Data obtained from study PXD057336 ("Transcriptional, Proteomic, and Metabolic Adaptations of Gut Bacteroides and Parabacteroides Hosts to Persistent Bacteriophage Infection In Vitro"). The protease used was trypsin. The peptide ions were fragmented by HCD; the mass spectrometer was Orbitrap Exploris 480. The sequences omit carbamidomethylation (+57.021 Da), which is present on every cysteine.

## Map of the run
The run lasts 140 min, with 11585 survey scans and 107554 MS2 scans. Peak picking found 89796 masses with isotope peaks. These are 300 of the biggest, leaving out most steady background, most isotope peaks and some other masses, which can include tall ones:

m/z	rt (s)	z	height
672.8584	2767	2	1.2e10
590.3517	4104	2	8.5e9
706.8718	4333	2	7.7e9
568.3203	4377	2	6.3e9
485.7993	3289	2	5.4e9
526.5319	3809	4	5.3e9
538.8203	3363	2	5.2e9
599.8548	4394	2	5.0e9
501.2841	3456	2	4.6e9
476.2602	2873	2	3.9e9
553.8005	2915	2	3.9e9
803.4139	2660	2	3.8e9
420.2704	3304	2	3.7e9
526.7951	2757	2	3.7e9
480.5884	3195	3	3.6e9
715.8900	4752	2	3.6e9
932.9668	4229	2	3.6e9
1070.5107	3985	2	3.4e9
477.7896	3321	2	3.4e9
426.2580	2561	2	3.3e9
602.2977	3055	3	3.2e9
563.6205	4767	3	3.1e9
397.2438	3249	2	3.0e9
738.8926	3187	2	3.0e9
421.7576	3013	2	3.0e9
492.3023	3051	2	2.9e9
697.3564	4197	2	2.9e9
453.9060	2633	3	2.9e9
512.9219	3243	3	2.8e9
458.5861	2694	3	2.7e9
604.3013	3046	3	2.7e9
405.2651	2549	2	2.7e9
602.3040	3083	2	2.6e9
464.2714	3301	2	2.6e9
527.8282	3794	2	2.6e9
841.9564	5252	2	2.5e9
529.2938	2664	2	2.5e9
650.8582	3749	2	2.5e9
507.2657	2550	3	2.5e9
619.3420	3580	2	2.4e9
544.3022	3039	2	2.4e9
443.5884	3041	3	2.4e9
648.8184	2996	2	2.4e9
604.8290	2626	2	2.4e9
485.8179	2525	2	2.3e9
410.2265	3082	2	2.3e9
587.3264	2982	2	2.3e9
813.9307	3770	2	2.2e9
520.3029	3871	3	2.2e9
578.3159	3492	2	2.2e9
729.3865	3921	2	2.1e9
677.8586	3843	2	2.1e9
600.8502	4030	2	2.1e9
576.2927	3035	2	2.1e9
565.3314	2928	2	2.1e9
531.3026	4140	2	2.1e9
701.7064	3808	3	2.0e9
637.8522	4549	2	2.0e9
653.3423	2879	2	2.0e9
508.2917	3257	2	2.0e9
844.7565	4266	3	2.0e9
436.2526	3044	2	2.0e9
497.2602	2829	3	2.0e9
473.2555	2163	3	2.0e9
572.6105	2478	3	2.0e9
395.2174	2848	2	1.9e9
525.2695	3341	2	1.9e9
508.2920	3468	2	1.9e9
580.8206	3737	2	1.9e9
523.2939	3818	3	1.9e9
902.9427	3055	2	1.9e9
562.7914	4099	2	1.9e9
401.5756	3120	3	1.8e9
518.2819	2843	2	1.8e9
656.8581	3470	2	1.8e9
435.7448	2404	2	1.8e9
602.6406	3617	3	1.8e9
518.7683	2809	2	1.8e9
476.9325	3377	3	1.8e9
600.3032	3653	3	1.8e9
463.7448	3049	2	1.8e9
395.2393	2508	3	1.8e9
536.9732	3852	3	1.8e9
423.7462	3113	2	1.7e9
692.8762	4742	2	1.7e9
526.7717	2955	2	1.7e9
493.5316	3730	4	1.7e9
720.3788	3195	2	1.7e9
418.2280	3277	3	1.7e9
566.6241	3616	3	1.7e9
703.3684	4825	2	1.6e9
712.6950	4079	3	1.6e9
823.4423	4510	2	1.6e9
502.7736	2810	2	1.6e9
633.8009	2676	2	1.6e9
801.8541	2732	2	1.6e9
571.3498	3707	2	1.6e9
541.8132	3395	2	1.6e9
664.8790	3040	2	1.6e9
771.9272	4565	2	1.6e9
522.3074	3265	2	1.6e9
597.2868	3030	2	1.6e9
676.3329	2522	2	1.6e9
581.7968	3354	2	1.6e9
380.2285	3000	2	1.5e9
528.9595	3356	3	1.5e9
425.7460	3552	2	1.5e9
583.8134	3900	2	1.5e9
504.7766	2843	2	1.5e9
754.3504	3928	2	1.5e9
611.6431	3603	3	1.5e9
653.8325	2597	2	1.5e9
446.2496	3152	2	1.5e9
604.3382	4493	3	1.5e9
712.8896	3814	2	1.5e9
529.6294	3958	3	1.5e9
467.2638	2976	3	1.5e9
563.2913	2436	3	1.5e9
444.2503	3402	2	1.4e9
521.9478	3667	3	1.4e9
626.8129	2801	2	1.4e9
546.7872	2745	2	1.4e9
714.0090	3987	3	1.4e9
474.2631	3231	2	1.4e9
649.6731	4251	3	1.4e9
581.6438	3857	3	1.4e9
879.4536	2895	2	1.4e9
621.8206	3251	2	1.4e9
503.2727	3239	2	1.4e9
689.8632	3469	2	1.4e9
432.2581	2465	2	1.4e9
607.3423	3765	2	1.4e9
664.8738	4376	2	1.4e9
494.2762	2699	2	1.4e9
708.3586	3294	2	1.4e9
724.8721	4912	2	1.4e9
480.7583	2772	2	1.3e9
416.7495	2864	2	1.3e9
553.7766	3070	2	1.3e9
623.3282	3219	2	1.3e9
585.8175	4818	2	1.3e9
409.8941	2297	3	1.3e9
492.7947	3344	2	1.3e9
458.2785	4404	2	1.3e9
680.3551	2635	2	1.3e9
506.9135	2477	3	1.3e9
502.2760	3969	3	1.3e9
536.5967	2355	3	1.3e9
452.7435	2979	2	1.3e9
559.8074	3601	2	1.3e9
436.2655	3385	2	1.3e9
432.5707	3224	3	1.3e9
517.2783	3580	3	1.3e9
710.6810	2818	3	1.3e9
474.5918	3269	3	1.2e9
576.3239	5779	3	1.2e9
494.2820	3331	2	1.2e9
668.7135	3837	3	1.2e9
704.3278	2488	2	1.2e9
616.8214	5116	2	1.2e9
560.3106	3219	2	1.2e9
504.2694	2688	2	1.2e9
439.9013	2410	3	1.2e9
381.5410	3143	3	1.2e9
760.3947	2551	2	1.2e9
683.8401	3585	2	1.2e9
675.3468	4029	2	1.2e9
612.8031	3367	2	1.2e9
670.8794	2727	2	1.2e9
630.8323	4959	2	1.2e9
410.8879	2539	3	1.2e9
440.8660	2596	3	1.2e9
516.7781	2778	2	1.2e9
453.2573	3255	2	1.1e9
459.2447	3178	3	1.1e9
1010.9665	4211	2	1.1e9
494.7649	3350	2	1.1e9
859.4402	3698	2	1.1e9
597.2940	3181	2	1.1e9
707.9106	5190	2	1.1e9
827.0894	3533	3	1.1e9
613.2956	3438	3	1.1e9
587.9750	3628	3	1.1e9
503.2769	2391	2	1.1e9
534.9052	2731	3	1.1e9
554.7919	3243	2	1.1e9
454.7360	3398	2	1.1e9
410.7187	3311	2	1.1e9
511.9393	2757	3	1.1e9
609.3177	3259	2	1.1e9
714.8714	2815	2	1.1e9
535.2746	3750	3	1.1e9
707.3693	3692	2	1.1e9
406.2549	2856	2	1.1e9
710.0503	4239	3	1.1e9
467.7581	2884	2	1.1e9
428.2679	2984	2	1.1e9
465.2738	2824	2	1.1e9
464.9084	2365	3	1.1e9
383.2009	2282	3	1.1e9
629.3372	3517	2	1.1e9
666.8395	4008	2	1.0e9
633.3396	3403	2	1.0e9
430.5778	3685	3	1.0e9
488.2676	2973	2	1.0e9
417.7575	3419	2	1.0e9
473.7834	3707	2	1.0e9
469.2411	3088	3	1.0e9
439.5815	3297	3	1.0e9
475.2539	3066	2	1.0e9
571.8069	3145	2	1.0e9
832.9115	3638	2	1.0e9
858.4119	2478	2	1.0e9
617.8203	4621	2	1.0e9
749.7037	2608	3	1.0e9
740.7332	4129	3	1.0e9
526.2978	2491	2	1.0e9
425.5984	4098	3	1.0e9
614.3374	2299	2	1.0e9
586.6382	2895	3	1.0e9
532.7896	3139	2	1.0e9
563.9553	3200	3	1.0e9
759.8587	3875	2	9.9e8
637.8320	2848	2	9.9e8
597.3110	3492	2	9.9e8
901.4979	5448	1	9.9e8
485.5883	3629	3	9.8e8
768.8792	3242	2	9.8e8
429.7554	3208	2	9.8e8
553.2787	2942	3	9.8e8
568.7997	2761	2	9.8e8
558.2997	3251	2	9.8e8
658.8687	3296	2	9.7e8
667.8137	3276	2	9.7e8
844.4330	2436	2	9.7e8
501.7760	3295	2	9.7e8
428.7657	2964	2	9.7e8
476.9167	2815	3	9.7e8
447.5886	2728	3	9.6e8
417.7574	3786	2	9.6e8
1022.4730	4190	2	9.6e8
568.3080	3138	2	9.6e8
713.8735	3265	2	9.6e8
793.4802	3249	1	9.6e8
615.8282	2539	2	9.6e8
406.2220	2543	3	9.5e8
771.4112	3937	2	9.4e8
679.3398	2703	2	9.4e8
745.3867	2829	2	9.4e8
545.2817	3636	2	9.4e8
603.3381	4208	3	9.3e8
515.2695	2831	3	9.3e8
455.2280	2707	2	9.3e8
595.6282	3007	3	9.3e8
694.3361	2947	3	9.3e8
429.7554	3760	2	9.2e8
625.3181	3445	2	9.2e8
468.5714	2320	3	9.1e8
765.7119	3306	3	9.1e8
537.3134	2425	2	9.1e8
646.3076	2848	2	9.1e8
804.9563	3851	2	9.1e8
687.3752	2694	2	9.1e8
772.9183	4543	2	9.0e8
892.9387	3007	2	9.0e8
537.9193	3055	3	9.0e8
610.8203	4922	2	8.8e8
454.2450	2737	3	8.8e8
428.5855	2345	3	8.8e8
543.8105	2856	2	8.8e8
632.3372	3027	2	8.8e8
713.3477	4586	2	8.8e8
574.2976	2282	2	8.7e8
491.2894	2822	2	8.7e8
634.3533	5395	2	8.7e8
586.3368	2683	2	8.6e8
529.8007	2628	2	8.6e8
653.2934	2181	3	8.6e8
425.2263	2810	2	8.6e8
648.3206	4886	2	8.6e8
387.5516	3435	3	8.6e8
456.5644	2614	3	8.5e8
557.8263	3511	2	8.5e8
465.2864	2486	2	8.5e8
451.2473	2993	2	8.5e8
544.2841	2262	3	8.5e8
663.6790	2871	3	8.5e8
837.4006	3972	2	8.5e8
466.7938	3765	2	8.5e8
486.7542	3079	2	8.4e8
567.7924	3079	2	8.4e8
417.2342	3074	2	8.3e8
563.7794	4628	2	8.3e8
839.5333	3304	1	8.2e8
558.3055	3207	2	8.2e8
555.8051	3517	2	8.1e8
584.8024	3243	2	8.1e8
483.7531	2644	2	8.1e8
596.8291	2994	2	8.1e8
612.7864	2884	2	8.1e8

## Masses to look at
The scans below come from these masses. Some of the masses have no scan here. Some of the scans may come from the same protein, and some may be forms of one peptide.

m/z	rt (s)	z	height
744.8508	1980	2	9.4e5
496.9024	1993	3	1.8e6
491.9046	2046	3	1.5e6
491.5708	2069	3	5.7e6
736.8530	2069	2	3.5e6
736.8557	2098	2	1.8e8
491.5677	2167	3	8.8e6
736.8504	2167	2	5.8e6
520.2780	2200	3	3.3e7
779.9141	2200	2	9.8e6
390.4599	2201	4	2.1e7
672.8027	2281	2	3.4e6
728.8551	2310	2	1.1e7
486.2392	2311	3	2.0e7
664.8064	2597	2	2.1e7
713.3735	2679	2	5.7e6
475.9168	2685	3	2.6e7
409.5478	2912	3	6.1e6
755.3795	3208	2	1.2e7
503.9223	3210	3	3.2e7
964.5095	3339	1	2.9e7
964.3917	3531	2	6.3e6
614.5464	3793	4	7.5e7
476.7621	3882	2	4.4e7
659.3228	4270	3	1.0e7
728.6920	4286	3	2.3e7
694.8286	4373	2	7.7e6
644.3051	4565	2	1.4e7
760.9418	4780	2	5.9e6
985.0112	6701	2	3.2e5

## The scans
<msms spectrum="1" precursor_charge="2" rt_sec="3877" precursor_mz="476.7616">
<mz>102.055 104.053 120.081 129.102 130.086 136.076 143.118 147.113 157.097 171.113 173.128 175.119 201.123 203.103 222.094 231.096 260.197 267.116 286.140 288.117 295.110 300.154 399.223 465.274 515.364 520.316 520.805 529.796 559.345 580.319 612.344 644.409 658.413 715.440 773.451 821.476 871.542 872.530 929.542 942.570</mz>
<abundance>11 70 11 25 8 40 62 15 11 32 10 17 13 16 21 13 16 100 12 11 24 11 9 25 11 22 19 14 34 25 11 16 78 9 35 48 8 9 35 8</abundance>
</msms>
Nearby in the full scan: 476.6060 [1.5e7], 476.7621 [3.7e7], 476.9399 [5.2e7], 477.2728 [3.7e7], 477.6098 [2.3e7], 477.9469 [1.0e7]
Proposed sequence: MYVGEILK - 99%
Protein: DUF4468 domain-containing protein (EAJ06_05180, A0A4Q5HJ39, Bacteroides intestinalis)
Fragment assignments: [(102.055, "imm(E)"), (104.053, "imm(M)"), (129.102, "y1-H2O"), (130.086, "y1-NH3"), (136.076, "imm(Y)"), (147.113, "y1"), (157.097, "internal VG"), (260.197, "y2"), (267.116, "a2"), (286.140, "internal VGE"), (295.110, "b2"), (300.154, "internal GEI"), (399.223, "internal VGEI"), (559.345, "y5"), (658.413, "y6"), (821.476, "y7")]
Probable co-eluting peptide: GLVTEGVEEVIKR, 3+, precursor 476.94. Ions: b2 171.113, y1 175.119, y4 515.364, y5 644.409, y6 773.451, y8 929.542

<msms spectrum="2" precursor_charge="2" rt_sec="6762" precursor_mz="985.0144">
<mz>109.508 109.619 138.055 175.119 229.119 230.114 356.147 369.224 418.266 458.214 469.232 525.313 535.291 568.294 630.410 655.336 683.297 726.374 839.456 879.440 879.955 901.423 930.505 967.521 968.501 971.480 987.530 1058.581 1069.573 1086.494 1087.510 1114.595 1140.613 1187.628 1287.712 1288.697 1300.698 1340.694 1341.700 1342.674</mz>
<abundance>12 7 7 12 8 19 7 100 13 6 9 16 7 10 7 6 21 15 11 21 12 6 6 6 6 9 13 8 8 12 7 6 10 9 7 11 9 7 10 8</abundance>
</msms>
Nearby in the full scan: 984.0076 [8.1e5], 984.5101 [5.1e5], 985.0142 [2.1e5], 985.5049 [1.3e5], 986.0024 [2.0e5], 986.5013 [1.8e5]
Proposed sequence: none found

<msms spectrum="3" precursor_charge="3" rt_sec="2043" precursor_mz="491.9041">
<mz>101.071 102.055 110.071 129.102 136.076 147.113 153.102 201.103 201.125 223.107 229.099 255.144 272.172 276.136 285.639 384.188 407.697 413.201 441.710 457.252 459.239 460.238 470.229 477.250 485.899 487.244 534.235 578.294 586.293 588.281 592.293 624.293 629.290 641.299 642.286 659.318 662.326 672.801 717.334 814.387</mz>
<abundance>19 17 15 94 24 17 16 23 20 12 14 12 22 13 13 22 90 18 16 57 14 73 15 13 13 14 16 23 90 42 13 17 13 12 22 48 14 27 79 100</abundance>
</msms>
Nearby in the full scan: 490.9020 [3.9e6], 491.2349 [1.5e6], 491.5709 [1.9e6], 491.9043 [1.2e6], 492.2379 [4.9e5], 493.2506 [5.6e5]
Proposed sequence: KM[Oxidation]PSQAPMEGQPR with an M+1 precursor - 98%
Protein: DUF4468 domain-containing protein (EAJ06_05180, A0A4Q5HJ39, Bacteroides intestinalis)
Fragment assignments: [(101.071, "imm(Q)"), (102.055, "imm(E)"), (201.103, "internal PM-CO"), (229.099, "internal PM"), (255.144, "y2-NH3"), (272.172, "y2"), (276.136, "b2"), (285.639, "b5-H2O²⁺"), (384.188, "internal PSQA"), (407.697, "y7²⁺"), (457.252, "y4"), (485.899, "parent-NH3³⁺"), (586.293, "y5"), (588.281, "b5"), (642.286, "b6-NH3"), (659.318, "b6"), (672.801, "y12²⁺"), (717.334, "y6"), (814.387, "y7")]

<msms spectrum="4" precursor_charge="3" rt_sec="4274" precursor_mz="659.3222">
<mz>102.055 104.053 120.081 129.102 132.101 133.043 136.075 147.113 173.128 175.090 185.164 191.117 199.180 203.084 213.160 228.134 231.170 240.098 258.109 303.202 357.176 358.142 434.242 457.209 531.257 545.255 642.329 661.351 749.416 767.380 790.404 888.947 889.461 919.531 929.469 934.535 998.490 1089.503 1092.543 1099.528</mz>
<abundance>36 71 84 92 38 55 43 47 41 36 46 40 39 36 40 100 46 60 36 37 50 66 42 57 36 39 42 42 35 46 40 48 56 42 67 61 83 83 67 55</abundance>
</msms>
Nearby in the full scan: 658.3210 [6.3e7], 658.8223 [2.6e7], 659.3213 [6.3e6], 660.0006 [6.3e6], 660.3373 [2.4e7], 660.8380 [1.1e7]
Proposed sequence: unidentified

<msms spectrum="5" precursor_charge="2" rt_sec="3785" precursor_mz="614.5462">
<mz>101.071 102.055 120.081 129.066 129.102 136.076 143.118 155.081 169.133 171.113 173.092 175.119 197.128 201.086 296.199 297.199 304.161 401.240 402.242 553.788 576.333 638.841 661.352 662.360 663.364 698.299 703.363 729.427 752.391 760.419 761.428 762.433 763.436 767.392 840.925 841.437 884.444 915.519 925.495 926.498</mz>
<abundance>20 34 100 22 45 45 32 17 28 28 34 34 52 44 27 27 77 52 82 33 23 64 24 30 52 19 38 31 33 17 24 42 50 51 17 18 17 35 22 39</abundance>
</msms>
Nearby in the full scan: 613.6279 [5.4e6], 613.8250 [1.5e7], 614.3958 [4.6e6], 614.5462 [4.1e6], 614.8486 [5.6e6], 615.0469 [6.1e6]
Proposed sequence: no confident match

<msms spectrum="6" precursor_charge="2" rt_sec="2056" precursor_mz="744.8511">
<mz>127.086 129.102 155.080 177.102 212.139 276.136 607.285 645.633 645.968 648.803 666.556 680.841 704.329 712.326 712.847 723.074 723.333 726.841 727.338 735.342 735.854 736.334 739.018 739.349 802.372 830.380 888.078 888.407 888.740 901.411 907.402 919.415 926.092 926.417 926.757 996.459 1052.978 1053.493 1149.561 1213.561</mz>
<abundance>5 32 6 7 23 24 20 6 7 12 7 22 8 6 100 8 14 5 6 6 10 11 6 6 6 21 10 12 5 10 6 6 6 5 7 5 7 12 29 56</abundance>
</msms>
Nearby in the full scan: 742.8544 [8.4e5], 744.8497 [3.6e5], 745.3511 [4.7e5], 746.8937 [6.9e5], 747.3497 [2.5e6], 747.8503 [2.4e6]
Proposed sequence: KM[Oxidation]PSQAPM[Oxidation]EGQPR - 90%
Protein: DUF4468 domain-containing protein (EAJ06_05180, A0A4Q5HJ39, Bacteroides intestinalis)
Fragment assignments: [(212.139, "b2-CH4SO"), (276.136, "b2"), (607.285, "y11²⁺"), (712.847, "parent-CH4SO²⁺"), (735.854, "parent-H2O²⁺"), (736.334, "parent-NH3²⁺"), (739.349, "b7-NH3"), (830.380, "y7"), (901.411, "y8"), (1149.561, "y11-CH4SO"), (1213.561, "y11")]

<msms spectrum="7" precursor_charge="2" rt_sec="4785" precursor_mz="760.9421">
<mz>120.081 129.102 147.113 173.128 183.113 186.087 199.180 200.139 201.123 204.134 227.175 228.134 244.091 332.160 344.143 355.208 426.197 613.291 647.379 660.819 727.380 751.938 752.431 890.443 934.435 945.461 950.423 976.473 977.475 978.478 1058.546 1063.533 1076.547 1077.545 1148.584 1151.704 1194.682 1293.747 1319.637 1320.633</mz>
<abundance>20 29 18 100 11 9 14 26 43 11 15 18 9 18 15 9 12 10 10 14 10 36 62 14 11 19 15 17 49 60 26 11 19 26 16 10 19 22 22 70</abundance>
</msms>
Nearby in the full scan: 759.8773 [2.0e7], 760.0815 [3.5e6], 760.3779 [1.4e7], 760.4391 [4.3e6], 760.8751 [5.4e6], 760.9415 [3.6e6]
Proposed sequence: no reliable match

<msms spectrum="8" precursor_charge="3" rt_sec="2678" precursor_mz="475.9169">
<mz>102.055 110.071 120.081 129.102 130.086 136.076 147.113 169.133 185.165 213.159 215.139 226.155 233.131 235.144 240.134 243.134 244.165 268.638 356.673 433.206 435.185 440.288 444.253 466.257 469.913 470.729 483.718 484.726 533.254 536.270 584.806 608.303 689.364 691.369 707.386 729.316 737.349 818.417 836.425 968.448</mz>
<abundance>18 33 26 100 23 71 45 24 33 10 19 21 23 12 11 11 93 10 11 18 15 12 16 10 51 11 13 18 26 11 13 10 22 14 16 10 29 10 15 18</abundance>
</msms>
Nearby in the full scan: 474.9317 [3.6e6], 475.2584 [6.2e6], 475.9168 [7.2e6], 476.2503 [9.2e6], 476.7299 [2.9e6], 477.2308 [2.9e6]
Proposed sequence: EKDTFHEVPVPK - 90%
Protein: Ribokinase (rbsK_2, A0A6N2WW13, Bacteroides intestinalis)
Fragment assignments: [(102.055, "a1"), (110.071, "imm(H)"), (120.081, "imm(F)"), (129.102, "y1-H2O"), (130.086, "y1-NH3"), (147.113, "y1"), (226.155, "y2-H2O"), (240.134, "b2-H2O"), (244.165, "y2"), (435.185, "b7-H2O²⁺"), (440.288, "y4"), (469.913, "parent-H2O³⁺"), (484.726, "b8-H2O²⁺"), (533.254, "b9-H2O²⁺"), (584.806, "y10²⁺"), (968.448, "b8-H2O")]

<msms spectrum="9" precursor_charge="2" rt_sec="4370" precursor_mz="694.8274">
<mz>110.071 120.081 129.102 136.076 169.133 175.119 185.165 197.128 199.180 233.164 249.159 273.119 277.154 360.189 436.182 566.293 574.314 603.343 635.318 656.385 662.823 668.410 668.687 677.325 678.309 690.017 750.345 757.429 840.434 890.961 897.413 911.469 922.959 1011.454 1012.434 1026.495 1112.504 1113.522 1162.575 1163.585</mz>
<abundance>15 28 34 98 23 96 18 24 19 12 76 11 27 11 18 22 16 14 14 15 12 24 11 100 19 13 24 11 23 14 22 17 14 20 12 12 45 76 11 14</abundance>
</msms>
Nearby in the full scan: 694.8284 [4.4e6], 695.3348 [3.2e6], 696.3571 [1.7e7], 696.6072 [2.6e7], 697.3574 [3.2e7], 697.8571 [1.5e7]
Proposed sequence: LYTNFDESMIR - 99%
Protein: pyridoxal kinase (DWX27_07345, A0A412PB04, Bacteroides intestinalis)
Fragment assignments: [(120.081, "imm(F)"), (136.076, "imm(Y)"), (175.119, "y1"), (249.159, "a2"), (277.154, "b2"), (360.189, "b3-H2O"), (635.318, "y5"), (750.345, "y6"), (897.413, "y7"), (1011.454, "y8"), (1112.504, "y9")]

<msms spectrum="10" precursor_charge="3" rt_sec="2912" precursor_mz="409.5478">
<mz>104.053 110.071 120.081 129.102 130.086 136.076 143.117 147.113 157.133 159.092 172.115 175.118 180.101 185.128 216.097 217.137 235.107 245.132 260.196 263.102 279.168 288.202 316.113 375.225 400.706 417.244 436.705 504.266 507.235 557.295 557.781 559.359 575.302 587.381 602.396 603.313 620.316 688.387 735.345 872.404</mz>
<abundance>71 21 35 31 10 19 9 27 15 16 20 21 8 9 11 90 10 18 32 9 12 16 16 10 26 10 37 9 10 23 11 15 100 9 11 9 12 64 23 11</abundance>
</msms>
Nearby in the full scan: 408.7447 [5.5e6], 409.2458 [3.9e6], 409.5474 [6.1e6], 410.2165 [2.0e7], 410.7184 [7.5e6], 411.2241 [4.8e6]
Proposed sequence: IAAVHDLSGMGR - 99%
Protein: pyridoxal kinase (DWX27_07345, A0A412PB04, Bacteroides intestinalis)
Fragment assignments: [(104.053, "imm(M)"), (110.071, "imm(H)"), (157.133, "a2"), (175.118, "y1"), (185.128, "b2"), (436.705, "y8²⁺"), (507.235, "y5"), (620.316, "y6"), (735.345, "y7"), (872.404, "y8")]
Probable co-eluting peptide: MLAEDLK, 2+, precursor 410.22. Ions: y1 147.113, b2 245.132, y2 260.196, y3 375.225, y4 504.266, y5 575.302, y6 688.387

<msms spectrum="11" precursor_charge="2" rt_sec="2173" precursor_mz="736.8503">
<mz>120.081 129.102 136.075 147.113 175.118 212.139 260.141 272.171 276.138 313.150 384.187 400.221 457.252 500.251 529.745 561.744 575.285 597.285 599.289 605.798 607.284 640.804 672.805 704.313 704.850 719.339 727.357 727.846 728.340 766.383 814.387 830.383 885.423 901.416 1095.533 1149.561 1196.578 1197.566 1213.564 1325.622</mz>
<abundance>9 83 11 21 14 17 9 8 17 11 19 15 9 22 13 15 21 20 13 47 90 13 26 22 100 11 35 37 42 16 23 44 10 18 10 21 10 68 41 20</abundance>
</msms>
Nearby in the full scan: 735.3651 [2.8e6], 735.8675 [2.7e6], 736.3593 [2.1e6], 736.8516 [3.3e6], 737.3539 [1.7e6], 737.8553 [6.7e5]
Against scan 6, this peptide measures about 16.00 Da lighter. Shared peaks include scan 6's y7, y8, y11 and y11²⁺. Moved by the same mass: that scan's b2 to 260.141.
Proposed sequence: KMPSQAPM[Oxidation]EGQPR - 90%; or KM[Oxidation]PSQAPMEGQPR - 5%
The site of the modification is ambiguous.
Protein: DUF4468 domain-containing protein (EAJ06_05180, A0A4Q5HJ39, Bacteroides intestinalis)
Fragment assignments for the leading candidate: [(175.118, "y1"), (260.141, "b2"), (272.171, "y2"), (313.150, "internal PSQ"), (384.187, "internal PSQA"), (457.252, "y4"), (575.285, "y11-CH4SO²⁺"), (607.284, "y11²⁺"), (640.804, "y12-CH4SO²⁺"), (672.805, "y12²⁺"), (704.850, "parent-CH4SO²⁺"), (727.846, "parent-H2O²⁺"), (728.340, "parent-NH3²⁺"), (766.383, "y7-CH4SO"), (830.383, "y7"), (901.416, "y8"), (1149.561, "y11-CH4SO"), (1213.564, "y11")]

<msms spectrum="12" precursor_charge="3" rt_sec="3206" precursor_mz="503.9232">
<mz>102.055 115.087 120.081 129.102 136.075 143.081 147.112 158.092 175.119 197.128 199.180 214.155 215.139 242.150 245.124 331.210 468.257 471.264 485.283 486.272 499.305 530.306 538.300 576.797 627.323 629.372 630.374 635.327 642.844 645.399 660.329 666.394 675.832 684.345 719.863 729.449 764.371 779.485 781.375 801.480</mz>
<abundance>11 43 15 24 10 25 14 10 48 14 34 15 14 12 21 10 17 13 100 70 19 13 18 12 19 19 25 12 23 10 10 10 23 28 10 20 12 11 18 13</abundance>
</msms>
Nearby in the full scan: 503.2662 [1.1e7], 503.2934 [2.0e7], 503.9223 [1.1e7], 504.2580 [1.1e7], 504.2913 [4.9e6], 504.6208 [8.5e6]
Proposed sequence: AANTDEELKSYLR - 99%
Protein: pyridoxal kinase (DWX27_07345, A0A412PB04, Bacteroides intestinalis)
Fragment assignments: [(102.055, "imm(E)"), (115.087, "a2"), (136.075, "imm(Y)"), (143.081, "b2"), (158.092, "y1-NH3"), (175.119, "y1"), (538.300, "y4"), (576.797, "y9²⁺"), (627.323, "y10²⁺"), (666.394, "y5"), (675.832, "y11-NH3²⁺"), (684.345, "y11²⁺"), (719.863, "y12²⁺"), (779.485, "y6")]

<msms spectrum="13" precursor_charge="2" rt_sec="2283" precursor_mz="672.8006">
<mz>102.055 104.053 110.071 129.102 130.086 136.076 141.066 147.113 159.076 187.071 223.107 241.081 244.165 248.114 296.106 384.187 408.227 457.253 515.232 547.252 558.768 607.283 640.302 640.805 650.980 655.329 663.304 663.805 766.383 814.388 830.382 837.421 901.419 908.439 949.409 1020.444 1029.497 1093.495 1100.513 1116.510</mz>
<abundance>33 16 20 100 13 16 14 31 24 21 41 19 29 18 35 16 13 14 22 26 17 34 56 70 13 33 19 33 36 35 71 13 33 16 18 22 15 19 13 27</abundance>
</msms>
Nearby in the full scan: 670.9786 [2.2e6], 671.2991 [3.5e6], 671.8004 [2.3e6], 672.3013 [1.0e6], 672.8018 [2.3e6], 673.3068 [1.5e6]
Against scan 11, the neutral mass is about 128.10 Da lighter. Recurring here: that scan's y4, y7, y8 and y11²⁺.
Proposed sequence: MPSQAPM[Oxidation]EGQPR - 90%
Protein: DUF4468 domain-containing protein (EAJ06_05180, A0A4Q5HJ39, Bacteroides intestinalis)
Fragment assignments: [(102.055, "imm(E)"), (104.053, "imm(M)"), (384.187, "internal PSQA"), (457.253, "y4"), (515.232, "b5"), (558.768, "y10²⁺"), (607.283, "y11²⁺"), (640.805, "parent-CH4SO²⁺"), (663.805, "parent-H2O²⁺"), (766.383, "y7-CH4SO"), (830.382, "y7"), (837.421, "y8-CH4SO"), (901.419, "y8"), (1029.497, "y9"), (1116.510, "y10")]

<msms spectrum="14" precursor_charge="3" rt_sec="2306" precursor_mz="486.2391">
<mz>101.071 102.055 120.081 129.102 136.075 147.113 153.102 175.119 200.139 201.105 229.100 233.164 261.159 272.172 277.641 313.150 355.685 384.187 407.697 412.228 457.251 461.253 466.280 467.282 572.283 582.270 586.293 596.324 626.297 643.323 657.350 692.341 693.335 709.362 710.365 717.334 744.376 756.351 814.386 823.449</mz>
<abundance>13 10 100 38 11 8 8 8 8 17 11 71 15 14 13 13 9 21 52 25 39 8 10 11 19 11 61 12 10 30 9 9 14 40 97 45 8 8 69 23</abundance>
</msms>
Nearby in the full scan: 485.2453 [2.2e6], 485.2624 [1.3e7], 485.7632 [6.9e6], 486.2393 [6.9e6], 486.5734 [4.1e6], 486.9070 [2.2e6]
Relative to scan 11, this peptide measures about 15.99 Da lighter. The peaks in common include scan 11's y1, y2 and y4. Shifted by that mass: that scan's y7 to 814.386.
Proposed sequence: KMPSQAPMEGQPR - 99%
Protein: DUF4468 domain-containing protein (EAJ06_05180, A0A4Q5HJ39, Bacteroides intestinalis)
Fragment assignments: [(101.071, "imm(Q)"), (102.055, "imm(E)"), (175.119, "y1"), (272.172, "y2"), (277.641, "b5-H2O²⁺"), (313.150, "internal PSQ"), (384.187, "internal PSQA"), (407.697, "y7²⁺"), (457.251, "y4"), (572.283, "b5"), (586.293, "y5"), (626.297, "b6-NH3"), (643.323, "b6"), (717.334, "y6"), (814.386, "y7")]

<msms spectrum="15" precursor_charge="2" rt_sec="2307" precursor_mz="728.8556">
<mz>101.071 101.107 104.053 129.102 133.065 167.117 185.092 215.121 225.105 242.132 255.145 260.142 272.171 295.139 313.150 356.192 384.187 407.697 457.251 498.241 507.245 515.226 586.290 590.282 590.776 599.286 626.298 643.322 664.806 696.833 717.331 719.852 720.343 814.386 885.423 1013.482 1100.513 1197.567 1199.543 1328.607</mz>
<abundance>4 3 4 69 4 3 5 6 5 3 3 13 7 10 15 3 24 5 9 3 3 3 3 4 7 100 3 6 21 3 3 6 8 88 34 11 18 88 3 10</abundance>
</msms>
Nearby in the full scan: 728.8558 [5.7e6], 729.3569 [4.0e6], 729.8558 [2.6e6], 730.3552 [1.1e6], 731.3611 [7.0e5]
Same neutral mass as scan 14, in a different charge state and at about the same time. Recurring here: that scan's b6, y2, y4, y5, y6, y7 and y7²⁺.
Proposed sequence: KMPSQAPMEGQPR - 99%
Protein: DUF4468 domain-containing protein (EAJ06_05180, A0A4Q5HJ39, Bacteroides intestinalis)
Fragment assignments: [(101.071, "imm(Q)"), (101.107, "a1"), (104.053, "imm(M)"), (185.092, "internal PS"), (242.132, "b2-H2O"), (255.145, "y2-NH3"), (260.142, "b2"), (272.171, "y2"), (295.139, "internal PSQ-H2O"), (313.150, "internal PSQ"), (384.187, "internal PSQA"), (407.697, "y7²⁺"), (457.251, "y4"), (498.241, "y9-H2O²⁺"), (507.245, "y9²⁺"), (586.290, "y5"), (590.282, "y11-H2O²⁺"), (590.776, "y11-NH3²⁺"), (599.286, "y11²⁺"), (626.298, "b6-NH3"), (643.322, "b6"), (664.806, "y12²⁺"), (717.331, "y6"), (719.852, "parent-H2O²⁺"), (720.343, "parent-NH3²⁺"), (814.386, "y7"), (885.423, "y8"), (1013.482, "y9"), (1100.513, "y10"), (1197.567, "y11"), (1328.607, "y12")]

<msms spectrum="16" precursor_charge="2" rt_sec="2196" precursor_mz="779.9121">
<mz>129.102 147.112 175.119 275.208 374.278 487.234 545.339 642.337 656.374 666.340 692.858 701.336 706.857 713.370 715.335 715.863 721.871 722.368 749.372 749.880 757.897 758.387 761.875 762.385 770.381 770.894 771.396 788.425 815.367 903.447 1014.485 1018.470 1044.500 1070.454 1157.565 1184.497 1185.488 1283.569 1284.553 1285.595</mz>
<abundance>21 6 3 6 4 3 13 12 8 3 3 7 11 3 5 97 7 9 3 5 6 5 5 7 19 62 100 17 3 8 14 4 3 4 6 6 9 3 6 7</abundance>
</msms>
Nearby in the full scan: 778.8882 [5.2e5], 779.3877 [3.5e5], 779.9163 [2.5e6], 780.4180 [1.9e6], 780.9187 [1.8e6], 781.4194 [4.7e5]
Proposed sequence: IATVRDDNELREK - 99%
Protein: DUF3795 domain-containing protein (BILFYP9_01383, A0A6N2T6Q2, Bacteroides intestinalis)
Fragment assignments: [(129.102, "y1-H2O"), (147.112, "y1"), (545.339, "y4"), (642.337, "b11²⁺"), (656.374, "b6"), (706.857, "b12²⁺"), (771.396, "b7"), (788.425, "y6"), (903.447, "y7"), (1014.485, "b9"), (1018.470, "y8")]

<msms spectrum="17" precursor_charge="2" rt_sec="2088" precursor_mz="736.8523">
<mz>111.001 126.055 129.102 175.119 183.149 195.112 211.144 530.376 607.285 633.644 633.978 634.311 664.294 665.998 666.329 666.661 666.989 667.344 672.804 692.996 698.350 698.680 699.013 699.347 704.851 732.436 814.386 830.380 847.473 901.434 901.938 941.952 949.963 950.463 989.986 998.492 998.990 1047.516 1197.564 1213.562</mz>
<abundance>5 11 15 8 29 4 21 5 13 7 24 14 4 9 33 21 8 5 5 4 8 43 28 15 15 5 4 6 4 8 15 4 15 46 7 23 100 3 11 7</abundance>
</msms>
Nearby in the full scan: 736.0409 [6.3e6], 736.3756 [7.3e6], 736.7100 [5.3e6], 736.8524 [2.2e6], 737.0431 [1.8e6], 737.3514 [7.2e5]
The same precursor as scan 11. Shared peaks include scan 11's y1, y7, y11, y11²⁺ and y12²⁺.
Proposed sequence: KMPSQAPM[Oxidation]EGQPR - 90%
Protein: DUF4468 domain-containing protein (EAJ06_05180, A0A4Q5HJ39, Bacteroides intestinalis)
Fragment assignments: [(175.119, "y1"), (607.285, "y11²⁺"), (664.294, "y12-NH3²⁺"), (672.804, "y12²⁺"), (704.851, "parent-CH4SO²⁺"), (830.380, "y7"), (1213.562, "y11")]

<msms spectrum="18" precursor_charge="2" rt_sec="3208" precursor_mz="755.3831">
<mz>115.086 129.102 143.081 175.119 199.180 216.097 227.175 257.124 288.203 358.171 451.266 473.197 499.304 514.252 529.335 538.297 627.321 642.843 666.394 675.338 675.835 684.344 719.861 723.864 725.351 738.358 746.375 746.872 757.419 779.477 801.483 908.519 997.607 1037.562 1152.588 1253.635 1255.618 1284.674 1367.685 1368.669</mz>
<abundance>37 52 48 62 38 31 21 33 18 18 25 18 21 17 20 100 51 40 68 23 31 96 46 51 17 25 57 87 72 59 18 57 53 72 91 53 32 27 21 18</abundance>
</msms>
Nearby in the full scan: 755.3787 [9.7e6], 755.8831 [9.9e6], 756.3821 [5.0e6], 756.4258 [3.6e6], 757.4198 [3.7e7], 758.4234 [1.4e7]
Same neutral mass as scan 12, in a different charge state and at about the same time. Shared peaks include that scan's b2, y1, y4, y5, y6, y10²⁺, y11²⁺ and y12²⁺.
Proposed sequence: AANTDEELKSYLR - 99%
Protein: pyridoxal kinase (DWX27_07345, A0A412PB04, Bacteroides intestinalis)
Fragment assignments: [(115.086, "a2"), (143.081, "b2"), (175.119, "y1"), (216.097, "internal NT"), (257.124, "b3"), (288.203, "y2"), (358.171, "b4"), (451.266, "y3"), (473.197, "b5"), (538.297, "y4"), (627.321, "y10²⁺"), (666.394, "y5"), (675.338, "y11-H2O²⁺"), (675.835, "y11-NH3²⁺"), (684.344, "y11²⁺"), (719.861, "y12²⁺"), (746.375, "parent-H2O²⁺"), (746.872, "parent-NH3²⁺"), (779.477, "y6"), (908.519, "y7"), (1037.562, "y8"), (1152.588, "y9"), (1253.635, "y10"), (1367.685, "y11")]
Probable co-eluting peptide: ILGDDPVSGKPVSVK, 2+, precursor 755.93. Ions: b2 227.175, b5 514.252, y5 529.335, y8 801.483, y10 997.607, y13 1284.674

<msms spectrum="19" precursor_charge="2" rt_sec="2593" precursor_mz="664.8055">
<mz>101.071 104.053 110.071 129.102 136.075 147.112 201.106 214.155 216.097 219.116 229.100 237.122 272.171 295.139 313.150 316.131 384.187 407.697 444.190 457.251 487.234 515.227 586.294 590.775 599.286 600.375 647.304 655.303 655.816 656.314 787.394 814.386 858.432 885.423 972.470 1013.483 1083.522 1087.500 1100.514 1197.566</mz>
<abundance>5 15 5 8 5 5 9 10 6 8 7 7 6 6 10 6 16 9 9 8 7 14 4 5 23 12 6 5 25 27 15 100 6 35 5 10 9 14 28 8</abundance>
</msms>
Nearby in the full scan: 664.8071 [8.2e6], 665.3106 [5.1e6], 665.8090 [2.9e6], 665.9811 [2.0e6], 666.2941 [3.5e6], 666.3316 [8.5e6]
Relative to scan 13, this peptide measures about 15.99 Da lighter. Recurring here: that scan's b5 and y4. Moved by the same mass, divided by the ion's charge: scan 13's y7 to 814.386, y8 to 885.423, y10 to 1100.514, y11²⁺ to 599.286.
Proposed sequence: MPSQAPMEGQPR - 99%
Protein: DUF4468 domain-containing protein (EAJ06_05180, A0A4Q5HJ39, Bacteroides intestinalis)
Fragment assignments: [(101.071, "imm(Q)"), (104.053, "imm(M)"), (201.106, "a2"), (216.097, "internal SQ"), (229.100, "b2"), (272.171, "y2"), (295.139, "internal PSQ-H2O"), (313.150, "internal PSQ"), (316.131, "b3"), (384.187, "internal PSQA"), (407.697, "y7²⁺"), (444.190, "b4"), (457.251, "y4"), (487.234, "a5"), (515.227, "b5"), (586.294, "y5"), (590.775, "y11-NH3²⁺"), (599.286, "y11²⁺"), (814.386, "y7"), (885.423, "y8"), (1013.483, "y9"), (1100.514, "y10"), (1197.566, "y11")]

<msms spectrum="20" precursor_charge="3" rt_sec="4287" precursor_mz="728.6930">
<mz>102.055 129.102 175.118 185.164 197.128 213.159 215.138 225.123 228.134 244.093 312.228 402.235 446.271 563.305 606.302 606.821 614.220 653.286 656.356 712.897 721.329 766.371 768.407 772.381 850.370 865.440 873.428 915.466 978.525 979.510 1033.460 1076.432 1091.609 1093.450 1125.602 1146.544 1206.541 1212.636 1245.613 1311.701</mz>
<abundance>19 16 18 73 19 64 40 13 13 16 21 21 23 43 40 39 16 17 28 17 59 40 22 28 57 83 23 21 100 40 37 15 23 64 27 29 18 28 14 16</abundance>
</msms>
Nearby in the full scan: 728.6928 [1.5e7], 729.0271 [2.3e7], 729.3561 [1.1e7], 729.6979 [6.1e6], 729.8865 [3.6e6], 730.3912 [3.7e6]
Proposed sequence: ELDNCQIVSPIFQHTPSAK - 90%
Protein: DUF3795 domain-containing protein (BILFYP9_01383, A0A6N2T6Q2, Bacteroides intestinalis)
Fragment assignments: [(102.055, "a1"), (129.102, "y1-H2O"), (215.138, "a2"), (225.123, "b2-H2O"), (402.235, "y4"), (563.305, "y10²⁺"), (606.821, "y11²⁺"), (614.220, "b5-H2O"), (656.356, "y12²⁺"), (712.897, "y13²⁺"), (915.466, "y8"), (1125.602, "y10"), (1212.636, "y11"), (1311.701, "y12")]
Probable co-eluting peptide: LVDVSHDVIINEEDCGTLR, 3+, precursor 728.69. Ions: y1 175.118, b2 213.159, y4 446.271, y5 606.302, y6 721.329, b7 766.371, y7 850.370, b8 865.440, b9 978.525, b10 1091.609, y9 1093.450, y10 1206.541

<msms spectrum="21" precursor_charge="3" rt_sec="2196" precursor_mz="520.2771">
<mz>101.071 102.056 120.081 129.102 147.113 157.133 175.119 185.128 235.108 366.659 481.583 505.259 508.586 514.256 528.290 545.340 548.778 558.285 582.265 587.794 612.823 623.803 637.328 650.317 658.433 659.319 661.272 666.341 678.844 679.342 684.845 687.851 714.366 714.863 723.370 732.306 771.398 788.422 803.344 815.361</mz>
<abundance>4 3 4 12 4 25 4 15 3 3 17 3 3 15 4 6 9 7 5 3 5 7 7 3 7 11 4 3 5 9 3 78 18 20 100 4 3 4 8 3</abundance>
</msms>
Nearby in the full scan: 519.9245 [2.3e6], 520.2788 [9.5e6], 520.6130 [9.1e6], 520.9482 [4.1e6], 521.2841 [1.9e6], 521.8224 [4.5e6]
Same neutral mass as scan 16, at another charge and at about the same time. Recurring here: scan 16's b7, y1, y4 and y6.
Proposed sequence: IATVRDDNELREK - 99%
Protein: DUF3795 domain-containing protein (BILFYP9_01383, A0A6N2T6Q2, Bacteroides intestinalis)
Fragment assignments: [(102.056, "imm(E)"), (129.102, "y1-H2O"), (147.113, "y1"), (157.133, "a2"), (185.128, "b2"), (545.340, "y4"), (587.794, "y9²⁺"), (637.328, "y10²⁺"), (678.844, "y11-H2O²⁺"), (679.342, "y11-NH3²⁺"), (687.851, "y11²⁺"), (714.366, "y12-H2O²⁺"), (714.863, "y12-NH3²⁺"), (723.370, "y12²⁺"), (771.398, "b7"), (788.422, "y6")]

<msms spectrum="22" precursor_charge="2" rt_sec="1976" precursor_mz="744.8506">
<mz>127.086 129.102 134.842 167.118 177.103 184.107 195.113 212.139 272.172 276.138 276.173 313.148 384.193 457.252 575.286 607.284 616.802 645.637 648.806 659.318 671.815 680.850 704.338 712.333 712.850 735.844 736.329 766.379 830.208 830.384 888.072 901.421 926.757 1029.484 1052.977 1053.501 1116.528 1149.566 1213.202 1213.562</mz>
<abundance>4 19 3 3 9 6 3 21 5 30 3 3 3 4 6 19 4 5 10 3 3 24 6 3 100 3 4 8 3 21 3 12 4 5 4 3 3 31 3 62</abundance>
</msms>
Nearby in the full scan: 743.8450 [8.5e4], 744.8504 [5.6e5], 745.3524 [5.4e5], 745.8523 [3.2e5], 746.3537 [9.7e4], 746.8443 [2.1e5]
Same precursor as scan 6. Shared peaks include scan 6's b2, y7, y8, y11 and y11²⁺.
Proposed sequence: KM[Oxidation]PSQAPM[Oxidation]EGQPR - 99%
Protein: DUF4468 domain-containing protein (EAJ06_05180, A0A4Q5HJ39, Bacteroides intestinalis)
Fragment assignments: [(212.139, "b2-CH4SO"), (272.172, "y2"), (276.138, "b2"), (313.148, "internal PSQ"), (457.252, "y4"), (575.286, "y11-CH4SO²⁺"), (607.284, "y11²⁺"), (659.318, "b6"), (712.850, "parent-CH4SO²⁺"), (735.844, "parent-H2O²⁺"), (766.379, "y7-CH4SO"), (830.384, "y7"), (901.421, "y8"), (1029.484, "y9"), (1149.566, "y11-CH4SO"), (1213.562, "y11")]

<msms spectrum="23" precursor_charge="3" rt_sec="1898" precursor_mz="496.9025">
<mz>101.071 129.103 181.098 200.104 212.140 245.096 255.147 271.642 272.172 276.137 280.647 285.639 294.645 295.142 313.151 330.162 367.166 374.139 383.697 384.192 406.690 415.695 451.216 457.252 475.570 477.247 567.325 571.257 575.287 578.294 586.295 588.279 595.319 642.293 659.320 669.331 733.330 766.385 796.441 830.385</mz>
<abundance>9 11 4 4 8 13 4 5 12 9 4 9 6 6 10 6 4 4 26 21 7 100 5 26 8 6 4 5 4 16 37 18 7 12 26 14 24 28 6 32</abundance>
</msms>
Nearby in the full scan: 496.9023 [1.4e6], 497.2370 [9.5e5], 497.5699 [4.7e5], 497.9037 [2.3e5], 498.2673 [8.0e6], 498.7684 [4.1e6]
The same neutral mass as scan 22, at another charge. Recurring here: that scan's b2, b6, y2, y4 and y7.
Proposed sequence: KM[Oxidation]PSQAPM[Oxidation]EGQPR - 99%
Protein: DUF4468 domain-containing protein (EAJ06_05180, A0A4Q5HJ39, Bacteroides intestinalis)
Fragment assignments: [(101.071, "imm(Q)"), (200.104, "internal QA"), (212.140, "b2-CH4SO"), (245.096, "internal M[Oxidation]P"), (255.147, "y2-NH3"), (272.172, "y2"), (276.137, "b2"), (285.639, "b5-H2O²⁺"), (294.645, "b5²⁺"), (295.142, "internal PSQ-H2O"), (313.151, "internal PSQ"), (330.162, "b6²⁺"), (367.166, "y6²⁺"), (374.139, "internal PM[Oxidation]E"), (383.697, "y7-CH4SO²⁺"), (406.690, "y7-H2O²⁺"), (415.695, "y7²⁺"), (451.216, "y8²⁺"), (457.252, "y4"), (475.570, "parent-CH4SO³⁺"), (571.257, "b5-NH3"), (586.295, "y5"), (588.279, "b5"), (595.319, "b6-CH4SO"), (642.293, "b6-NH3"), (659.320, "b6"), (669.331, "y6-CH4SO"), (733.330, "y6"), (766.385, "y7-CH4SO"), (830.385, "y7")]

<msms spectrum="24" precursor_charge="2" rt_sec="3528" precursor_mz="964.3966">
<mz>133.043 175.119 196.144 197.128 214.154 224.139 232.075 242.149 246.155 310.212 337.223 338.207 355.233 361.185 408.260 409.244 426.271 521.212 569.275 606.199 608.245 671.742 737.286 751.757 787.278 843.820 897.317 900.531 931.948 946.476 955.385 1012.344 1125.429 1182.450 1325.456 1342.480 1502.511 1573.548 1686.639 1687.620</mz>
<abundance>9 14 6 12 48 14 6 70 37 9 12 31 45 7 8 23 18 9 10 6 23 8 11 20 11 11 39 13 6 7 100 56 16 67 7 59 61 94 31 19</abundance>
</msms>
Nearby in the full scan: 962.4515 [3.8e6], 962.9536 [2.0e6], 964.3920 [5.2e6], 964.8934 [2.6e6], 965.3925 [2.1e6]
Proposed sequence: QLIACCGLDCESCDAR - 99%
Protein: DUF3795 domain-containing protein (BILFYP9_01383, A0A6N2T6Q2, Bacteroides intestinalis)
Fragment assignments: [(133.043, "imm(C(cam))"), (175.119, "y1"), (214.154, "a2"), (224.139, "b2-H2O"), (232.075, "internal AC"), (242.149, "b2"), (246.155, "y2"), (337.223, "b3-H2O"), (338.207, "b3-NH3"), (355.233, "b3"), (361.185, "y3"), (408.260, "b4-H2O"), (409.244, "b4-NH3"), (426.271, "b4"), (521.212, "y4"), (569.275, "b5-NH3"), (608.245, "y5"), (671.742, "y11²⁺"), (737.286, "y6"), (751.757, "y12²⁺"), (787.278, "y13²⁺"), (843.820, "y14²⁺"), (897.317, "y7"), (955.385, "parent-H2O²⁺"), (1012.344, "y8"), (1125.429, "y9"), (1182.450, "y10"), (1325.456, "y11-NH3"), (1342.480, "y11"), (1502.511, "y12"), (1573.548, "y13"), (1686.639, "y14")]

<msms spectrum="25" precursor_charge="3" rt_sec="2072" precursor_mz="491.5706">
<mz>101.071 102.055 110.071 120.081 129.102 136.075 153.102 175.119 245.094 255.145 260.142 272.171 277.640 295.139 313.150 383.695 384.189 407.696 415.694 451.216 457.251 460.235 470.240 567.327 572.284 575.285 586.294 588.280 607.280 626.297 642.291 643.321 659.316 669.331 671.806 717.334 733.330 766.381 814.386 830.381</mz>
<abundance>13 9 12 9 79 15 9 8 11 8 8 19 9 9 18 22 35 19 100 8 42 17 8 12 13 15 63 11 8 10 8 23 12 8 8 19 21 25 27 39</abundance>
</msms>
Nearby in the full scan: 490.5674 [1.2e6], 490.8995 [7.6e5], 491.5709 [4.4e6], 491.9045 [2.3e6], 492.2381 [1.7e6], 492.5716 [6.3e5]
Same neutral mass as scan 17, in a different charge state and at about the same time. The peaks in common include scan 17's y1, y7 and y11²⁺.
Proposed sequence: KMPSQAPM[Oxidation]EGQPR - 99%
Protein: DUF4468 domain-containing protein (EAJ06_05180, A0A4Q5HJ39, Bacteroides intestinalis)
Fragment assignments: [(101.071, "imm(Q)"), (102.055, "imm(E)"), (175.119, "y1"), (245.094, "internal PM[Oxidation]"), (255.145, "y2-NH3"), (260.142, "b2"), (272.171, "y2"), (277.640, "b5-H2O²⁺"), (295.139, "internal PSQ-H2O"), (313.150, "internal PSQ"), (383.695, "y7-CH4SO²⁺"), (384.189, "internal PSQA"), (415.694, "y7²⁺"), (451.216, "y8²⁺"), (457.251, "y4"), (470.240, "parent-CH4SO³⁺"), (572.284, "b5"), (575.285, "y11-CH4SO²⁺"), (586.294, "y5"), (607.280, "y11²⁺"), (626.297, "b6-NH3"), (643.321, "b6"), (669.331, "y6-CH4SO"), (733.330, "y6"), (766.381, "y7-CH4SO"), (830.381, "y7")]

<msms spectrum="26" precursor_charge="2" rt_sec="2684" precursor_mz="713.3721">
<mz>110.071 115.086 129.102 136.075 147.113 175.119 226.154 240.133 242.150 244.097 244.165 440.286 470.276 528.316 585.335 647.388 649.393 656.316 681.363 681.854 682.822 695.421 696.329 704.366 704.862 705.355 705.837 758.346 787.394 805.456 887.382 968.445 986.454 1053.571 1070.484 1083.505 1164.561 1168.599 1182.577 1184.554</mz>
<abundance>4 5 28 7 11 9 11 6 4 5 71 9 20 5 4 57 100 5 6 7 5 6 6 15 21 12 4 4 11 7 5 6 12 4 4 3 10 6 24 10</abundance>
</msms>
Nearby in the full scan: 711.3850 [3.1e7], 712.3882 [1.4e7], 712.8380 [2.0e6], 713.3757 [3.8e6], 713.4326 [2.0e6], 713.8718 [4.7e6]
Same neutral mass as scan 8, at another charge and at about the same time. Recurring here: scan 8's y1, y2 and y4.
Proposed sequence: EKDTFHEVPVPK - 99%
Protein: Ribokinase (rbsK_2, A0A6N2WW13, Bacteroides intestinalis)
Fragment assignments: [(110.071, "imm(H)"), (129.102, "y1-H2O"), (147.113, "y1"), (226.154, "y2-H2O"), (240.133, "b2-H2O"), (244.165, "y2"), (440.286, "y4"), (704.366, "parent-H2O²⁺"), (704.862, "parent-NH3²⁺"), (758.346, "b6"), (805.456, "y7"), (887.382, "b7"), (968.445, "b8-H2O"), (986.454, "b8"), (1053.571, "y9"), (1083.505, "b9"), (1164.561, "b10-H2O"), (1168.599, "y10"), (1182.577, "b10")]

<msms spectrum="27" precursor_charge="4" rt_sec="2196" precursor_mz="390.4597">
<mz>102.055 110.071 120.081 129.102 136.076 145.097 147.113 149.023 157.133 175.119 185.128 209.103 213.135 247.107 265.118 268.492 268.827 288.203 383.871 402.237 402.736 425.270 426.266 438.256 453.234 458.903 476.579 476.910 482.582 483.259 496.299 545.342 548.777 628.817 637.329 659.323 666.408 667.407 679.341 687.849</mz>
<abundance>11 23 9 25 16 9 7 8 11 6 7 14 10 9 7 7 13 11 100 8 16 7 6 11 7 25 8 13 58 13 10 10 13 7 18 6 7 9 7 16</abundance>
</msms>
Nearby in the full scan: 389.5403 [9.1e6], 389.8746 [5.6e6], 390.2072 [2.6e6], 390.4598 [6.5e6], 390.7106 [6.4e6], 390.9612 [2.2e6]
Same neutral mass as scan 21, at another charge and at about the same time. The peaks in common include scan 21's b2, y1, y4, y10²⁺ and y11²⁺.
Proposed sequence: IATVRDDNELREK - 90%
Protein: DUF3795 domain-containing protein (BILFYP9_01383, A0A6N2T6Q2, Bacteroides intestinalis)
Fragment assignments: [(102.055, "imm(E)"), (129.102, "y1-H2O"), (147.113, "y1"), (157.133, "a2"), (185.128, "b2"), (458.903, "y11³⁺"), (482.582, "y12³⁺"), (545.342, "y4"), (628.817, "y10-NH3²⁺"), (637.329, "y10²⁺"), (679.341, "y11-NH3²⁺"), (687.849, "y11²⁺")]

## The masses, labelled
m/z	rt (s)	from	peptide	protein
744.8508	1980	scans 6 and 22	KM[Oxidation]PSQAPM[Oxidation]EGQPR	DUF4468 domain-containing protein (A0A4Q5HJ39)
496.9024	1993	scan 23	KM[Oxidation]PSQAPM[Oxidation]EGQPR	DUF4468 domain-containing protein (A0A4Q5HJ39)
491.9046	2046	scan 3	KM[Oxidation]PSQAPMEGQPR with an M+1 precursor	DUF4468 domain-containing protein (A0A4Q5HJ39)
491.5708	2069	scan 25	KMPSQAPM[Oxidation]EGQPR	DUF4468 domain-containing protein (A0A4Q5HJ39)
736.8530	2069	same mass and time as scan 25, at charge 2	KMPSQAPM[Oxidation]EGQPR	DUF4468 domain-containing protein (A0A4Q5HJ39)
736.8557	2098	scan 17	KMPSQAPM[Oxidation]EGQPR	DUF4468 domain-containing protein (A0A4Q5HJ39)
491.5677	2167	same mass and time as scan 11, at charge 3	KMPSQAPM[Oxidation]EGQPR (site uncertain)	DUF4468 domain-containing protein (A0A4Q5HJ39)
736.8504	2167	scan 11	KMPSQAPM[Oxidation]EGQPR (site uncertain)	DUF4468 domain-containing protein (A0A4Q5HJ39)
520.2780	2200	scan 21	IATVRDDNELREK	DUF3795 domain-containing protein (A0A6N2T6Q2)
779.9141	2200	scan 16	IATVRDDNELREK	DUF3795 domain-containing protein (A0A6N2T6Q2)
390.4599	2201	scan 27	IATVRDDNELREK	DUF3795 domain-containing protein (A0A6N2T6Q2)
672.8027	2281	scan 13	MPSQAPM[Oxidation]EGQPR	DUF4468 domain-containing protein (A0A4Q5HJ39)
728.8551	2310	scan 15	KMPSQAPMEGQPR	DUF4468 domain-containing protein (A0A4Q5HJ39)
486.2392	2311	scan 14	KMPSQAPMEGQPR	DUF4468 domain-containing protein (A0A4Q5HJ39)
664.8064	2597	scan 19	MPSQAPMEGQPR	DUF4468 domain-containing protein (A0A4Q5HJ39)
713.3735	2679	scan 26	EKDTFHEVPVPK	Ribokinase (A0A6N2WW13)
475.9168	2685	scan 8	EKDTFHEVPVPK	Ribokinase (A0A6N2WW13)
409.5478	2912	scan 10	IAAVHDLSGMGR	pyridoxal kinase (A0A412PB04)
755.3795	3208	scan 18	AANTDEELKSYLR	pyridoxal kinase (A0A412PB04)
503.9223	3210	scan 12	AANTDEELKSYLR	pyridoxal kinase (A0A412PB04)
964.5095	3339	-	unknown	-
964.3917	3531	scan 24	QLIACCGLDCESCDAR	DUF3795 domain-containing protein (A0A6N2T6Q2)
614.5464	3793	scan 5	unknown	-
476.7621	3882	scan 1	MYVGEILK	DUF4468 domain-containing protein (A0A4Q5HJ39)
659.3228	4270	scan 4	unknown	-
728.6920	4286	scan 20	ELDNCQIVSPIFQHTPSAK	DUF3795 domain-containing protein (A0A6N2T6Q2)
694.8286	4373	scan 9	LYTNFDESMIR	pyridoxal kinase (A0A412PB04)
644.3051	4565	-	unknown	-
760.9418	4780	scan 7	unknown	-
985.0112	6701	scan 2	unknown	-

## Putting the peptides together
- Scans 1, 3, 6, 11, 13, 14, 15, 17, 19, 22, 23 and 25: 3 peptides of DUF4468 domain-containing protein (EAJ06_05180, A0A4Q5HJ39, Bacteroides intestinalis). These scans cover residues 352-372 of its 376 residues.
- Scans 9, 10, 12 and 18: 3 peptides of pyridoxal kinase (DWX27_07345, A0A412PB04, Bacteroides intestinalis). These scans cover residues 9-20, 120-130 and 159-171 of its 290 residues.
- Scans 16, 20, 21, 24 and 27: 3 peptides of DUF3795 domain-containing protein (BILFYP9_01383, A0A6N2T6Q2, Bacteroides intestinalis). These scans cover residues 26-54 and 111-129 of its 133 residues.